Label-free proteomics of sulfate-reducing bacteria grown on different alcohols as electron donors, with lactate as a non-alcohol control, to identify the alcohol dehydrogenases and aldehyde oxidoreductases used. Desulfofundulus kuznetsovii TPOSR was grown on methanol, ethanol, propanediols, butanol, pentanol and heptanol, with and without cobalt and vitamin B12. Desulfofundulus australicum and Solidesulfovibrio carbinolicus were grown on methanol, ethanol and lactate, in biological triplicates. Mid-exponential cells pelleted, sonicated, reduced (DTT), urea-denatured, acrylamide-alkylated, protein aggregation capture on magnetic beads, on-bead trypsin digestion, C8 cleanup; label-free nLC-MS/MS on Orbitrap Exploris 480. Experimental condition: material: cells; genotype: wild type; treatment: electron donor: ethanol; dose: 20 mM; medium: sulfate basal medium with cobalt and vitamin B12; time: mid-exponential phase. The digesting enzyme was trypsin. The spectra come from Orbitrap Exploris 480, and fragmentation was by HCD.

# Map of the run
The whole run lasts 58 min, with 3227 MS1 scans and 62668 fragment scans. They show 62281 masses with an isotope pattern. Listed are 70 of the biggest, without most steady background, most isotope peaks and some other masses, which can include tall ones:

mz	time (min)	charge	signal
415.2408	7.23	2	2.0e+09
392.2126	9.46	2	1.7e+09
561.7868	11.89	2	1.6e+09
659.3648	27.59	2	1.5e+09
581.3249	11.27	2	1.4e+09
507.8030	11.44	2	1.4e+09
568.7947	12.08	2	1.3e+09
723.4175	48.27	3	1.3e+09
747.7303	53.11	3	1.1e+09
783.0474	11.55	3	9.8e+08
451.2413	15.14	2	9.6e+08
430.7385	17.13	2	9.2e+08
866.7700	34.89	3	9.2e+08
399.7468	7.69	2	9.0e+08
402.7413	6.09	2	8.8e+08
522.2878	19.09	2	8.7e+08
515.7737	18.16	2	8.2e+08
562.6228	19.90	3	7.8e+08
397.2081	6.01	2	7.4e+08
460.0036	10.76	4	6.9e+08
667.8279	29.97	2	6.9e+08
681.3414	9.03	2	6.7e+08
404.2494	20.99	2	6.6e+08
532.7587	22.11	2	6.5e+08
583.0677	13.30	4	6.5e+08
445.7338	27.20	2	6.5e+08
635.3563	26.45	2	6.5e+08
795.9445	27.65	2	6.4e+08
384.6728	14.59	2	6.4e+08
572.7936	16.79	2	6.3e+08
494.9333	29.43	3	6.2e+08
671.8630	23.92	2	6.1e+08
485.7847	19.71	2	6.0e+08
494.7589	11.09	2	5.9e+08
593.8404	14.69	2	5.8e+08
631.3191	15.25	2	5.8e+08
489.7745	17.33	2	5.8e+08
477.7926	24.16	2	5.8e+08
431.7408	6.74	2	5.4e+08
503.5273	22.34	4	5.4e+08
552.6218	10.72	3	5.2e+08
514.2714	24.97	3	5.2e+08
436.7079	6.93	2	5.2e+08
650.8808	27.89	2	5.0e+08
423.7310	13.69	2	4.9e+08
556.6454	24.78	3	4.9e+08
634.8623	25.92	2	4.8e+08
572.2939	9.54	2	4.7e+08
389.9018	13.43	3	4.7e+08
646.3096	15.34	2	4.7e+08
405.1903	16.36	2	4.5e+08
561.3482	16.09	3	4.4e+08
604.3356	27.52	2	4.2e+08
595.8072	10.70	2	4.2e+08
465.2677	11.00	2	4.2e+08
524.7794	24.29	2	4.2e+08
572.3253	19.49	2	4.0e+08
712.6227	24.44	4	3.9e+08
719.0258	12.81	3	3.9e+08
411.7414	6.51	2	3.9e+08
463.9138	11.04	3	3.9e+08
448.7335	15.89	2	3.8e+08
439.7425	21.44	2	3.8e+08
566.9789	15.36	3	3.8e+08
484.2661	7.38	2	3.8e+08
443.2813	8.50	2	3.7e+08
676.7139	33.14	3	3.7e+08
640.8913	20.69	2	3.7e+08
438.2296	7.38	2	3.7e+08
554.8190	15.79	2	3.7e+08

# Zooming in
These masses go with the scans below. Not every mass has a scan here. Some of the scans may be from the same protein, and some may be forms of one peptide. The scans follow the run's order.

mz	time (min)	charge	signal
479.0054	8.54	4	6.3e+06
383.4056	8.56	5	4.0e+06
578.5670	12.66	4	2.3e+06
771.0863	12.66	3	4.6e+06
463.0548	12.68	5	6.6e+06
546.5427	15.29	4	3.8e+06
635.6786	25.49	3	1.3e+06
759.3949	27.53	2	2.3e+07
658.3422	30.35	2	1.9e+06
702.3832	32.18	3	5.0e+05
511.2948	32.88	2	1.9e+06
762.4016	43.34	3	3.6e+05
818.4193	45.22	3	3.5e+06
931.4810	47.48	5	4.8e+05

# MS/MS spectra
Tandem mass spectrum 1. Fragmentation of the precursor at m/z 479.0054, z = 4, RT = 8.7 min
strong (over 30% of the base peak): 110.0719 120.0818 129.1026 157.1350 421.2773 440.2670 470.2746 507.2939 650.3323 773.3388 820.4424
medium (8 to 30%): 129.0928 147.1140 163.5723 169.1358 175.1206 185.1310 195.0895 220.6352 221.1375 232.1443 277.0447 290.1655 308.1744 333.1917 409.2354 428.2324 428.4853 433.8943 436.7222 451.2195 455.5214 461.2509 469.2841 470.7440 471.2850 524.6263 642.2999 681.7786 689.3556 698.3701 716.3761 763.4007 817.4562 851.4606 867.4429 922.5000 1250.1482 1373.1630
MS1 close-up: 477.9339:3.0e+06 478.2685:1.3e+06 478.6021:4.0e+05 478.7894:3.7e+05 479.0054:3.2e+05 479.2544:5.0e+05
Labelled peaks: y1 +R at 175.1206 | y2 +G at 232.1443 | y3 +T at 333.1917 | y4 +Q at 461.2509 | y6 +DL at 689.3556 | y7 +K at 817.4562 | y7(2+) at 409.2354 | y9(2+) +PV at 507.2939 | y14(3+) at 524.6263 | int. HGL at 308.1744 | imm. H at 110.0719 | imm. F at 120.0818
Call: FGHHGLNHPVKDLQTGR (almost certain)
From: Carbamoyl phosphate synthase small chain (carA, A0A4P6HKM2, Solidesulfovibrio carbinolicus)

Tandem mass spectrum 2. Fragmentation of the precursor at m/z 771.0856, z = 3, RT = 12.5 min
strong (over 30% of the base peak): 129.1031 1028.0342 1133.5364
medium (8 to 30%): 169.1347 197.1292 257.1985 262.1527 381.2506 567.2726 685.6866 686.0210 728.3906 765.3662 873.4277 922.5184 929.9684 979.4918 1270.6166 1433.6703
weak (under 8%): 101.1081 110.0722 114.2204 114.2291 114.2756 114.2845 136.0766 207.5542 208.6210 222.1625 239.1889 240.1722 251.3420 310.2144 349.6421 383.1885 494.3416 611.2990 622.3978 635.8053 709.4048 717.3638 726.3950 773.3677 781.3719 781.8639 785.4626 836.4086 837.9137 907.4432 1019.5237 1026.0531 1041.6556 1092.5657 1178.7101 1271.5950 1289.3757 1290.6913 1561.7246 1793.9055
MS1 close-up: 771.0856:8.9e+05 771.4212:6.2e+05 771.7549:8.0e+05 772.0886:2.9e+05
Labelled peaks: y2 +SR at 262.1527 | y5 +PHD at 611.2990 | y7 +PG at 765.3662 | y7(2+) at 383.1885 | y8 +A at 836.4086 | y9 +A at 907.4432 | y11 +PE at 1133.5364 | y11(2+) at 567.2726 | y12 +H at 1270.6166 | y12(2+) at 635.8053 | y13 +Y at 1433.6703 | y14 +Q at 1561.7246 | y14(2+) at 781.3719 | y15(2+) +I at 837.9137 | y16(2+) +A at 873.4277 | y17(2+) +I at 929.9684 | y18(2+) +V at 979.4918 | y19(2+) +P at 1028.0342 | y19(3+) at 685.6866 | y20(3+) +K at 728.3906 | b2 +KK at 257.1985 | b2(2+) at 129.1031 | b9 at 1041.6556 | b10 +H at 1178.7101 | y19-NH3(2+) at 1019.5237 | b2-H2O at 239.1889 | b2-NH3 at 240.1722 | b6-H2O(2+) at 310.2144 | a1 at 101.1081 | int. PV-CO at 169.1347 | int. PV at 197.1292 | int. PVIA at 381.2506 | int. PVIAIQ at 622.3978 | imm. H at 110.0722 | imm. Y at 136.0766 | y19(3+)+i at 686.0210
Call: KKPVIAIQYHPEAAPGPHDSR (almost certain)
From: Carbamoyl phosphate synthase small chain (carA, A0A4P6HKM2, Solidesulfovibrio carbinolicus)

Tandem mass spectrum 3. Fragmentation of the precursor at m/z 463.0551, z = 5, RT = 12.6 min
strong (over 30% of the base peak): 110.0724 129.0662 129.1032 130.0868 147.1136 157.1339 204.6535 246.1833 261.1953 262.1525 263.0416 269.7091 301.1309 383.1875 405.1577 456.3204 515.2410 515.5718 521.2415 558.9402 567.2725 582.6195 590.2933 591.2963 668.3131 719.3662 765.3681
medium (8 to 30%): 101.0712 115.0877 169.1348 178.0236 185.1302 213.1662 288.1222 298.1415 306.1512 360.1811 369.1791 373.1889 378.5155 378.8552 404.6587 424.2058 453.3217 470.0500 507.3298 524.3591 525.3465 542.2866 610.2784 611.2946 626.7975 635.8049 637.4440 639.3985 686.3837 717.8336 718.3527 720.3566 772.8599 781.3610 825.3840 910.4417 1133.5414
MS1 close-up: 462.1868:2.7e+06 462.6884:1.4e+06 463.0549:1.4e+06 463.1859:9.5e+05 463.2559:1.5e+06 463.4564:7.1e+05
Same neutral mass as scan 2, in a different charge state and at about the same time. Recurring here: scan 2's y2, y5, y7, y7(2+), y11, y11(2+), y12(2+) and y14(2+).
Labelled peaks: y2 +SR at 262.1525 | y5 +PHD at 611.2946 | y5(2+) at 306.1512 | y6 +G at 668.3131 | y7 +P at 765.3681 | y7(2+) at 383.1875 | y11 at 1133.5414 | y11(2+) at 567.2725 | y11(3+) at 378.5155 | y12(2+) +H at 635.8049 | y12(3+) at 424.2058 | y14(2+) +QY at 781.3610 | y14(3+) at 521.2415 | y15(3+) +I at 558.9402 | y16(3+) +A at 582.6195 | b2(2+) +KK at 129.1032 | b4 +PV at 453.3217 | b6 +IA at 637.4440 | y12-H2O(2+) at 626.7975 | y14-NH3(2+) at 772.8599 | int. PEA at 298.1415 | int. PEAA at 369.1791 | imm. Q at 101.0712 | imm. H at 110.0724
Call: KKPVIAIQYHPEAAPGPHDSR (almost certain)
From: Carbamoyl phosphate synthase small chain (carA, A0A4P6HKM2, Solidesulfovibrio carbinolicus)

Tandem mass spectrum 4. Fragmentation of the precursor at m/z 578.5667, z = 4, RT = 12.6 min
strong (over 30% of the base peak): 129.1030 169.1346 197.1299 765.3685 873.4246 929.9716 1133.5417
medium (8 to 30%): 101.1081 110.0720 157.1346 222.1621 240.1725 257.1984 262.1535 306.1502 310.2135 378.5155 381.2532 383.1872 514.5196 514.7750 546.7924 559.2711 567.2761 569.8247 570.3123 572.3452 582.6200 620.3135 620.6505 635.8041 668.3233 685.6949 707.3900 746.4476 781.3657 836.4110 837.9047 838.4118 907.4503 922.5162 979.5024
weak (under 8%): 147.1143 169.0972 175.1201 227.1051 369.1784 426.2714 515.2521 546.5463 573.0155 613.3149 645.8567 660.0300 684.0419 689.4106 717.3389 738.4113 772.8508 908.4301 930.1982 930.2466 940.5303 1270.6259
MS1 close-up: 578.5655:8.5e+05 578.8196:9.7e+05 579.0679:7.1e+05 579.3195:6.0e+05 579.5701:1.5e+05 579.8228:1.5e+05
The same neutral mass as scan 3, in a different charge state and at about the same time. The peaks in common include scan 3's y7, y7(2+), y11, y11(2+), y11(3+), y12(2+), y14(2+) and y16(3+).
Labelled peaks: y1 +R at 175.1201 | y2 +S at 262.1535 | y5(2+) +PHD at 306.1502 | y6 +G at 668.3233 | y7 +P at 765.3685 | y7(2+) at 383.1872 | y8 +A at 836.4110 | y9 +A at 907.4503 | y11 +PE at 1133.5417 | y11(2+) at 567.2761 | y11(3+) at 378.5155 | y12(2+) +H at 635.8041 | y13(2+) +Y at 717.3389 | y14(2+) +Q at 781.3657 | y15(2+) +I at 837.9047 | y16(2+) +A at 873.4246 | y16(3+) at 582.6200 | y17(2+) +I at 929.9716 | y17(3+) at 620.3135 | y18(2+) +V at 979.5024 | y19(3+) +P at 685.6949 | y19(4+) at 514.5196 | y20(4+) +K at 546.5463 | b2 +KK at 257.1984 | b2(2+) at 129.1030 | b19(3+) at 684.0419 | y14-NH3(2+) at 772.8508 | b2-NH3 at 240.1725 | a1 at 101.1081 | int. AP at 169.0972 | int. PV-CO at 169.1346 | int. PV at 197.1299 | int. PE at 227.1051 | int. PVI at 310.2135 | int. PEAA at 369.1784 | int. PVIA at 381.2532 | int. IAIQ at 426.2714 | imm. H at 110.0720 | y19(4+)+i at 514.7750 | y20(4+)+i at 546.7924 | y17(3+)+i at 620.6505 | y15(2+)+i at 838.4118
Call: KKPVIAIQYHPEAAPGPHDSR (almost certain)
From: Carbamoyl phosphate synthase small chain (carA, A0A4P6HKM2, Solidesulfovibrio carbinolicus)

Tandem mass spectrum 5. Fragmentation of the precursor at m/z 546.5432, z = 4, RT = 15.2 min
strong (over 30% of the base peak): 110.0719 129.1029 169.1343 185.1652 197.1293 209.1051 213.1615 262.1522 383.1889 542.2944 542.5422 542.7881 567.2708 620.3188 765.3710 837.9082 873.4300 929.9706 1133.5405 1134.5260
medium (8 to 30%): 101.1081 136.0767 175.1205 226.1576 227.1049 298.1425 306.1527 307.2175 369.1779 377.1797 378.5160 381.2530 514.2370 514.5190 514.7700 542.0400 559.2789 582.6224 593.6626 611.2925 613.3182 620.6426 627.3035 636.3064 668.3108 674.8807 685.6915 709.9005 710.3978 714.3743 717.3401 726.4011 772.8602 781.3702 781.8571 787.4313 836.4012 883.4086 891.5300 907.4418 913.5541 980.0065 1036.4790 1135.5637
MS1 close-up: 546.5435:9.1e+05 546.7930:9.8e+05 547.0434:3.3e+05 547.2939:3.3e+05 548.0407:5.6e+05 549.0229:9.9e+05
Compared with scan 2, this peptide measures about 128.09 Da lighter. Shared peaks include that scan's y9, y11, y11(2+), y14(2+), y15(2+), y16(2+), y17(2+) and y19(3+). Moved by the same mass: scan 2's b9 to 913.5541 (b8 here).
Labelled peaks: y1 +R at 175.1205 | y2 +S at 262.1522 | y3 +D at 377.1797 | y4 +H at 514.2370 | y5 +P at 611.2925 | y5(2+) at 306.1527 | y6 +G at 668.3108 | y7 +P at 765.3710 | y7(2+) at 383.1889 | y8 +A at 836.4012 | y9 +A at 907.4418 | y10 +E at 1036.4790 | y11 +P at 1133.5405 | y11(2+) at 567.2708 | y11(3+) at 378.5160 | y13(2+) +YH at 717.3401 | y14(2+) +Q at 781.3702 | y15(2+) +I at 837.9082 | y16(2+) +A at 873.4300 | y16(3+) at 582.6224 | y17(2+) +I at 929.9706 | y17(3+) at 620.3188 | y19(3+) +PV at 685.6915 | y19(4+) at 514.5190 | b2 +KP at 226.1576 | b8 at 913.5541 | b13(2+) at 709.9005 | y12-NH3(2+) at 627.3035 | y14-NH3(2+) at 772.8602 | b3-H2O at 307.2175 | a1 at 101.1081 | parent-H2O(4+) at 542.0400 | parent-NH3(4+) at 542.2944 | int. PV-CO at 169.1343 | int. VI-CO at 185.1652 | int. PV at 197.1293 | int. VI at 213.1615 | int. PE at 227.1049 | int. PEA at 298.1425 | int. PEAA at 369.1779 | int. PVIA at 381.2530 | imm. H at 110.0719 | imm. Y at 136.0767 | y19(4+)+i at 514.7700 | parent-NH3(4+)+i at 542.5422 | parent-NH3(4+)+2i at 542.7881 | b13(2+)+i at 710.3978
Call: KPVIAIQYHPEAAPGPHDSR (almost certain)
From: Carbamoyl phosphate synthase small chain (carA, A0A4P6HKM2, Solidesulfovibrio carbinolicus)

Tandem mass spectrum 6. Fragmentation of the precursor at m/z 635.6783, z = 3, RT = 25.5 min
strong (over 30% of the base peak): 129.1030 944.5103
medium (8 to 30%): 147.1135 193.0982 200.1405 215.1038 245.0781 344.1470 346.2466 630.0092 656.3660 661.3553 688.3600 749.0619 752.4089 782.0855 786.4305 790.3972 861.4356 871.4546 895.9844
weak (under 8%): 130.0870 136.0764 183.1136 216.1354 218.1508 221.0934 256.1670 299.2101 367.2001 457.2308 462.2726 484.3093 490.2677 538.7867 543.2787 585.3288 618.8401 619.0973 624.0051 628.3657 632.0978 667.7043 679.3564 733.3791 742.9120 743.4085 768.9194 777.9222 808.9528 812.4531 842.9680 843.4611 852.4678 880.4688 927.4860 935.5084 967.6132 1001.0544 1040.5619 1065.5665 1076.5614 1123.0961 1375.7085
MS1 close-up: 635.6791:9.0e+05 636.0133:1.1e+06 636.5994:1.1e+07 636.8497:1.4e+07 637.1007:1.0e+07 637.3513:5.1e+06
Labelled peaks: y1 +K at 147.1135 | y2 +A at 218.1508 | y9 at 967.6132 | y9(2+) at 484.3093 | y14(2+) at 742.9120 | y15(2+) +S at 786.4305 | y16(2+) +I at 842.9680 | b2 +GY at 221.0934 | y1-H2O at 129.1030 | y1-NH3 at 130.0870 | y2-H2O at 200.1405 | y15-NH3(2+) at 777.9222 | b17-NH3(2+) at 871.4546 | a2 at 193.0982 | parent-NH3(3+) at 630.0092 | imm. Y at 136.0764 | y14(2+)+i at 743.4085
Call: GYISTDVSDPQRVVGLAK (highly likely)
From: Carbamoyl phosphate synthase small chain (carA, A0A4P6HKM2, Solidesulfovibrio carbinolicus)

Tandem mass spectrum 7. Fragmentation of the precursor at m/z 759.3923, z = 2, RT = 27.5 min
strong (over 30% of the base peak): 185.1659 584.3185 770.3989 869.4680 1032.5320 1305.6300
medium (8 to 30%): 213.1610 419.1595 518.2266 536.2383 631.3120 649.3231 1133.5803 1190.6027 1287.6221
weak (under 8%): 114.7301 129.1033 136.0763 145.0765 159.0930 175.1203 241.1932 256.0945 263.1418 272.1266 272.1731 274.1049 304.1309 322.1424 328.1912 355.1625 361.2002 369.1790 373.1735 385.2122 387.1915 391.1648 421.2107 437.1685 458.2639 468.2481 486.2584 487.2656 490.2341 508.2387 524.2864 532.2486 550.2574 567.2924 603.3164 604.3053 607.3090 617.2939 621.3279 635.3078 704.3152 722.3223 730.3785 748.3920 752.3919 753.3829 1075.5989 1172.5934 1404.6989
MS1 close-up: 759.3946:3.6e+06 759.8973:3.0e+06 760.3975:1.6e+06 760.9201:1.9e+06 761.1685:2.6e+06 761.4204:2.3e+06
Labelled peaks: y1 +R at 175.1203 | y2 +P at 272.1731 | y5 +GTG at 487.2656 | y6 +P at 584.3185 | y7 +W at 770.3989 | y8 +V at 869.4680 | y9 +Y at 1032.5320 | y10 +T at 1133.5803 | y10(2+) at 567.2924 | y11 +G at 1190.6027 | y12 +D at 1305.6300 | y13 +V at 1404.6989 | b2 +IV at 213.1610 | b3 +D at 328.1912 | b4 +G at 385.2122 | b5 +T at 486.2584 | b6 +Y at 649.3231 | b7 +V at 748.3920 | y7-H2O at 752.3919 | y11-H2O at 1172.5934 | y12-H2O at 1287.6221 | b5-H2O at 468.2481 | b6-H2O at 631.3120 | b7-H2O at 730.3785 | a2 at 185.1659 | a5 at 458.2639 | a6 at 621.3279 | int. DGT-H2O at 256.0945 | int. YV at 263.1418 | int. VDG at 272.1266 | int. DGT at 274.1049 | int. GTY-H2O at 304.1309 | int. GTY at 322.1424 | int. VDGT at 373.1735 | int. GTYV at 421.2107 | int. DGTY at 437.1685 | imm. Y at 136.0763 | imm. W at 159.0930
Call: IVDGTYVWPGTGPR (almost certain)
From: Carbamoyl phosphate synthase small chain (carA, A0A4P6HKM2, Solidesulfovibrio carbinolicus)

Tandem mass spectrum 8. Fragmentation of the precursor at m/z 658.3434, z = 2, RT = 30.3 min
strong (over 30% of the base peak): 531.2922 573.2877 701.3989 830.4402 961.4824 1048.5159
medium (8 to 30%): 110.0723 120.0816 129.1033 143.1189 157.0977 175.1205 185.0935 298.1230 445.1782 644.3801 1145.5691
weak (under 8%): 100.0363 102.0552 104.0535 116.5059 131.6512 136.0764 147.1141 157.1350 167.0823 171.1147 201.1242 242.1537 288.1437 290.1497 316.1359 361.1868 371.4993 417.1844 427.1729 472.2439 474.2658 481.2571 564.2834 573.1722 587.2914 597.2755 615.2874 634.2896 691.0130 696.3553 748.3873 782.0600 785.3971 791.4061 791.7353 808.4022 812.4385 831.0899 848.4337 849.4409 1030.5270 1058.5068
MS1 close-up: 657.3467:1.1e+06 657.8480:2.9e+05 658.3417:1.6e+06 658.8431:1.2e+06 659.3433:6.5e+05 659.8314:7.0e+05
Labelled peaks: y1 +R at 175.1205 | y2 +D at 290.1497 | y3 +A at 361.1868 | y4 +L at 474.2658 | y5 +G at 531.2922 | y6 +L at 644.3801 | y7 +G at 701.3989 | y8 +E at 830.4402 | y9 +M at 961.4824 | y10 +S at 1048.5159 | y11 +P at 1145.5691 | y11(2+) at 573.2877 | b2 +GL at 171.1147 | b6 at 615.2874 | b8 +GL at 785.3971 | y8-H2O at 812.4385 | y9-H2O(2+) at 472.2439 | y11-H2O(2+) at 564.2834 | b6-H2O at 597.2755 | a2 at 143.1189 | a6 at 587.2914 | int. PS-CO at 157.0977 | int. PS-H2O at 167.0823 | int. PS at 185.0935 | int. GLA at 242.1537 | int. PSM-H2O at 298.1230 | int. PSM at 316.1359 | int. PSME at 445.1782 | imm. E at 102.0552 | imm. M at 104.0535
Call: GLPSMEGLGLADR (almost certain)
From: Carbamoyl phosphate synthase small chain (carA, A0A4P6HKM2, Solidesulfovibrio carbinolicus)

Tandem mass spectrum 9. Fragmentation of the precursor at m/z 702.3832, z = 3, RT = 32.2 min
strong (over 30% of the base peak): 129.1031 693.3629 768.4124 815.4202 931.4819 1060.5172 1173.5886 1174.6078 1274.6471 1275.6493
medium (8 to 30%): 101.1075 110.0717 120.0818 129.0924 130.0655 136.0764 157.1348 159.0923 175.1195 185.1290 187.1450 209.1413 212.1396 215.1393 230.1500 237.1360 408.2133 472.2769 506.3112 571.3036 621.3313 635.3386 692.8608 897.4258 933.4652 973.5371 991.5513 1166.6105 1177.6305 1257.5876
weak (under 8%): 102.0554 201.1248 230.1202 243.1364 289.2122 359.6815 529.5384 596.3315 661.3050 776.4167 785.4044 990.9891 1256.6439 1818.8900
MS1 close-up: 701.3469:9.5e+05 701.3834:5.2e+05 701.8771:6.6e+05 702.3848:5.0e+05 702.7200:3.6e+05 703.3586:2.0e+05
Labelled peaks: y1 +R at 175.1195 | y5 at 571.3036 | y6(2+) +F at 359.6815 | y7 +P at 815.4202 | y7(2+) at 408.2133 | b9 at 991.5513 | b10 +W at 1177.6305 | b9-H2O at 973.5371 | imm. E at 102.0554 | imm. H at 110.0717 | imm. F at 120.0818 | imm. W at 159.0923
Call: LVHGQIIETWLPFTHASR (highly likely)
From: PTS mannose/fructose/sorbose transporter subunit IIB (C3Y92_11925, A0A4P6HP81, Solidesulfovibrio carbinolicus)

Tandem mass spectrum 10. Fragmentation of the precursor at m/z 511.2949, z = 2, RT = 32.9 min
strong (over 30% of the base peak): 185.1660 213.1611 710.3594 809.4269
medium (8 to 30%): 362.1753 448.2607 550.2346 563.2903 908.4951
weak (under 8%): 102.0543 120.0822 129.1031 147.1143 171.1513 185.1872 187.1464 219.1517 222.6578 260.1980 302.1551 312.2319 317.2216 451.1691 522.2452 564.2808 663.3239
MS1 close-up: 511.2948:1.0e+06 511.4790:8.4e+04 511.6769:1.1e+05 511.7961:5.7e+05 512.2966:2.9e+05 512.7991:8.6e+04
Labelled peaks: y1 +K at 147.1143 | y2 +I at 260.1980 | y3 +G at 317.2216 | y4 +M at 448.2607 | y5 +D at 563.2903 | y6 +F at 710.3594 | y7 +V at 809.4269 | y8 +V at 908.4951 | b2 +LV at 213.1611 | b3 +V at 312.2319 | y1-H2O at 129.1031 | a2 at 185.1660 | int. MGI at 302.1551 | int. VFD at 362.1753 | int. FDMG at 451.1691 | imm. F at 120.0822
Call: LVVFDMGIK (almost certain)
From: Carbamoyl phosphate synthase small chain (carA, A0A4P6HKM2, Solidesulfovibrio carbinolicus)

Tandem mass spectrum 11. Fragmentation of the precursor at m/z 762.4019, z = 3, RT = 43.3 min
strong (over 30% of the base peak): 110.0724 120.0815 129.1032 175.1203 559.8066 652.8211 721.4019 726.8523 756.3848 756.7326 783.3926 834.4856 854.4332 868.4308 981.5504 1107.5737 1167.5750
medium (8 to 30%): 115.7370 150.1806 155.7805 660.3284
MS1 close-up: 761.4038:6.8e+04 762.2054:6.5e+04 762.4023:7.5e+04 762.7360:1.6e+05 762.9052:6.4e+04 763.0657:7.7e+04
Labelled peaks: y1 +R at 175.1203 | y6 at 721.4019 | y7 +L at 834.4856 | y8 +F at 981.5504 | y9(2+) +H at 559.8066 | b8 at 868.4308 | b11 +LAD at 1167.5750 | b12(2+) +H at 652.8211 | parent-H2O(3+) at 756.3848 | parent-NH3(3+) at 756.7326 | imm. H at 110.0724 | imm. F at 120.0815
Call: ERPEDIGALADHFLFQLSAR (highly likely)
From: HTH-type transcriptional regulatory protein TyrR (C3Y92_19670, A0A4P6HR77, Solidesulfovibrio carbinolicus)

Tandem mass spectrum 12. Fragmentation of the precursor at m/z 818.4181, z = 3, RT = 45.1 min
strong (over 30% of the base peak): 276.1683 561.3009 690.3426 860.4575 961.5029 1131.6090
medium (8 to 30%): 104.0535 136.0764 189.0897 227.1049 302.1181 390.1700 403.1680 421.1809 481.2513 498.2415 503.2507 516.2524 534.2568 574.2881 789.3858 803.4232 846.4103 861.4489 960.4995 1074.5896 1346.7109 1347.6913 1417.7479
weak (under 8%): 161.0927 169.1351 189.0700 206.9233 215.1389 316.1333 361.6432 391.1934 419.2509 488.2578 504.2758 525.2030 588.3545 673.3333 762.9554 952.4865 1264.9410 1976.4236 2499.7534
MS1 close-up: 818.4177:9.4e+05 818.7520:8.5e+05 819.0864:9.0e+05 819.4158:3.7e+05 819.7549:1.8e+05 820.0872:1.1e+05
Labelled peaks: y2 +TR at 276.1683 | y3 +D at 391.1934 | y4 +I at 504.2758 | y5 +G at 561.3009 | y6 +E at 690.3426 | y7 +I at 803.4232 | y8 +G at 860.4575 | y9 +T at 961.5029 | y9(2+) at 481.2513 | y10 +I at 1074.5896 | y11 +G at 1131.6090 | y13 +SQ at 1346.7109 | y14 +A at 1417.7479 | y18(2+) at 960.4995 | b2 +ST at 189.0897 | b4 +MT at 421.1809 | b5 +L at 534.2568 | y6-NH3 at 673.3333 | b3-H2O at 302.1181 | b4-H2O at 403.1680 | b5-H2O at 516.2524 | a2 at 161.0927 | int. TL at 215.1389 | int. PE at 227.1049 | int. PEY at 390.1700 | int. LPEY at 503.2507 | int. PEYLA at 574.2881 | imm. M at 104.0535 | imm. Y at 136.0764
Call: STMTLPEYLASQGITGIEGIDTR (almost certain)
From: Carbamoyl phosphate synthase small chain (carA, A0A4P6HKM2, Solidesulfovibrio carbinolicus)

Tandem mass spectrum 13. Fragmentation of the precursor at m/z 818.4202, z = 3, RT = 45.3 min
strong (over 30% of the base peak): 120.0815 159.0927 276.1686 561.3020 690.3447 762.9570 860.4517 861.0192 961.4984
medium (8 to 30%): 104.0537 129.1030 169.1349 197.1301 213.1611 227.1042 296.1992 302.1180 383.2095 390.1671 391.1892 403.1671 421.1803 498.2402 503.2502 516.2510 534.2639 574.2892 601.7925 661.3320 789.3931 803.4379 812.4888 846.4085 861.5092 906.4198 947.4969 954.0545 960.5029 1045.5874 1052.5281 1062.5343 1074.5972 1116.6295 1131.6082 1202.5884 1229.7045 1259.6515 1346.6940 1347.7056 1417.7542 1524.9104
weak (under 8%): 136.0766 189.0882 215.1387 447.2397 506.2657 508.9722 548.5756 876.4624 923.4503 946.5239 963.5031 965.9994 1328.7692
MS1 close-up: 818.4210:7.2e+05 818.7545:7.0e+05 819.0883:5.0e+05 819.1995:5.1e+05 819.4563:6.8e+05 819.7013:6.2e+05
The same precursor as scan 12 and at about the same time. The peaks in common include scan 12's y7, y8, y9, y10, y11, y13, y14 and y18(2+).
Labelled peaks: y2 +TR at 276.1686 | y3 +D at 391.1892 | y5 +GI at 561.3020 | y6 +E at 690.3447 | y7 +I at 803.4379 | y8 +G at 860.4517 | y9 +T at 961.4984 | y10 +I at 1074.5972 | y11 +G at 1131.6082 | y12 +Q at 1259.6515 | y13 +S at 1346.6940 | y14 +A at 1417.7542 | y18(2+) at 960.5029 | b2 +ST at 189.0882 | b4 +MT at 421.1803 | b5 +L at 534.2639 | b3-H2O at 302.1180 | b4-H2O at 403.1671 | b5-H2O at 516.2510 | a5 at 506.2657 | int. PEY at 390.1671 | int. LPEY at 503.2502 | int. PEYLA at 574.2892 | imm. M at 104.0537 | imm. Y at 136.0766 | y13+i at 1347.7056
Call: STMTLPEYLASQGITGIEGIDTR (almost certain)
From: Carbamoyl phosphate synthase small chain (carA, A0A4P6HKM2, Solidesulfovibrio carbinolicus)
Probably mixed in: SSVEKMTLADGTFWPVPVVLAVTKEEAAGIK (4+), giving y9 at 946.5239 | b9 at 947.4969 | y11 at 1116.6295 | y15 at 1524.9104

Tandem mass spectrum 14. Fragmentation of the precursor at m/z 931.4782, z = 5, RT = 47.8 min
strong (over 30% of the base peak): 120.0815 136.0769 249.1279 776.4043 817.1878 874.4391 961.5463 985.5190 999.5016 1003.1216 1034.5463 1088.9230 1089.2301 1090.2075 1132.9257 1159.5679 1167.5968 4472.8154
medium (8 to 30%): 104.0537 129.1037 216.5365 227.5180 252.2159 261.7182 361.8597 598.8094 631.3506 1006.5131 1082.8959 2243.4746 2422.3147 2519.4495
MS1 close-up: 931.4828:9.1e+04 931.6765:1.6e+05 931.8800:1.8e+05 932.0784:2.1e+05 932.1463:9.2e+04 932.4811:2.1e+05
Labelled peaks: -
Call: unassigned

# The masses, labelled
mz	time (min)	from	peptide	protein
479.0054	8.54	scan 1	FGHHGLNHPVKDLQTGR	carA
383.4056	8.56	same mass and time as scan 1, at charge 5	FGHHGLNHPVKDLQTGR	carA
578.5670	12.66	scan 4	KKPVIAIQYHPEAAPGPHDSR	carA
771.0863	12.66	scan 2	KKPVIAIQYHPEAAPGPHDSR	carA
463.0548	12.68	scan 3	KKPVIAIQYHPEAAPGPHDSR	carA
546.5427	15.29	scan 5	KPVIAIQYHPEAAPGPHDSR	carA
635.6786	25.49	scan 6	GYISTDVSDPQRVVGLAK	carA
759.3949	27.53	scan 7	IVDGTYVWPGTGPR	carA
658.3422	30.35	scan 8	GLPSMEGLGLADR	carA
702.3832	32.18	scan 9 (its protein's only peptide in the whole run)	LVHGQIIETWLPFTHASR	PTS mannose/fructose/sorbose transporter subunit IIB (A0A4P6HP81) (rests on one peptide)
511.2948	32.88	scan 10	LVVFDMGIK	carA
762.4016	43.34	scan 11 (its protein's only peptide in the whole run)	ERPEDIGALADHFLFQLSAR	HTH-type transcriptional regulatory protein TyrR (A0A4P6HR77) (rests on one peptide)
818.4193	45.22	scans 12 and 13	STMTLPEYLASQGITGIEGIDTR	carA
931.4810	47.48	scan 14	unassigned	-

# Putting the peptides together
- Scans 1, 2, 3, 4, 5, 6, 7, 8, 10, 12 and 13: 8 peptides of Carbamoyl phosphate synthase small chain (carA, A0A4P6HKM2, Solidesulfovibrio carbinolicus). These scans cover residues 92-114, 128-158, 177-199, 284-300 and 339-359 of its 375 residues.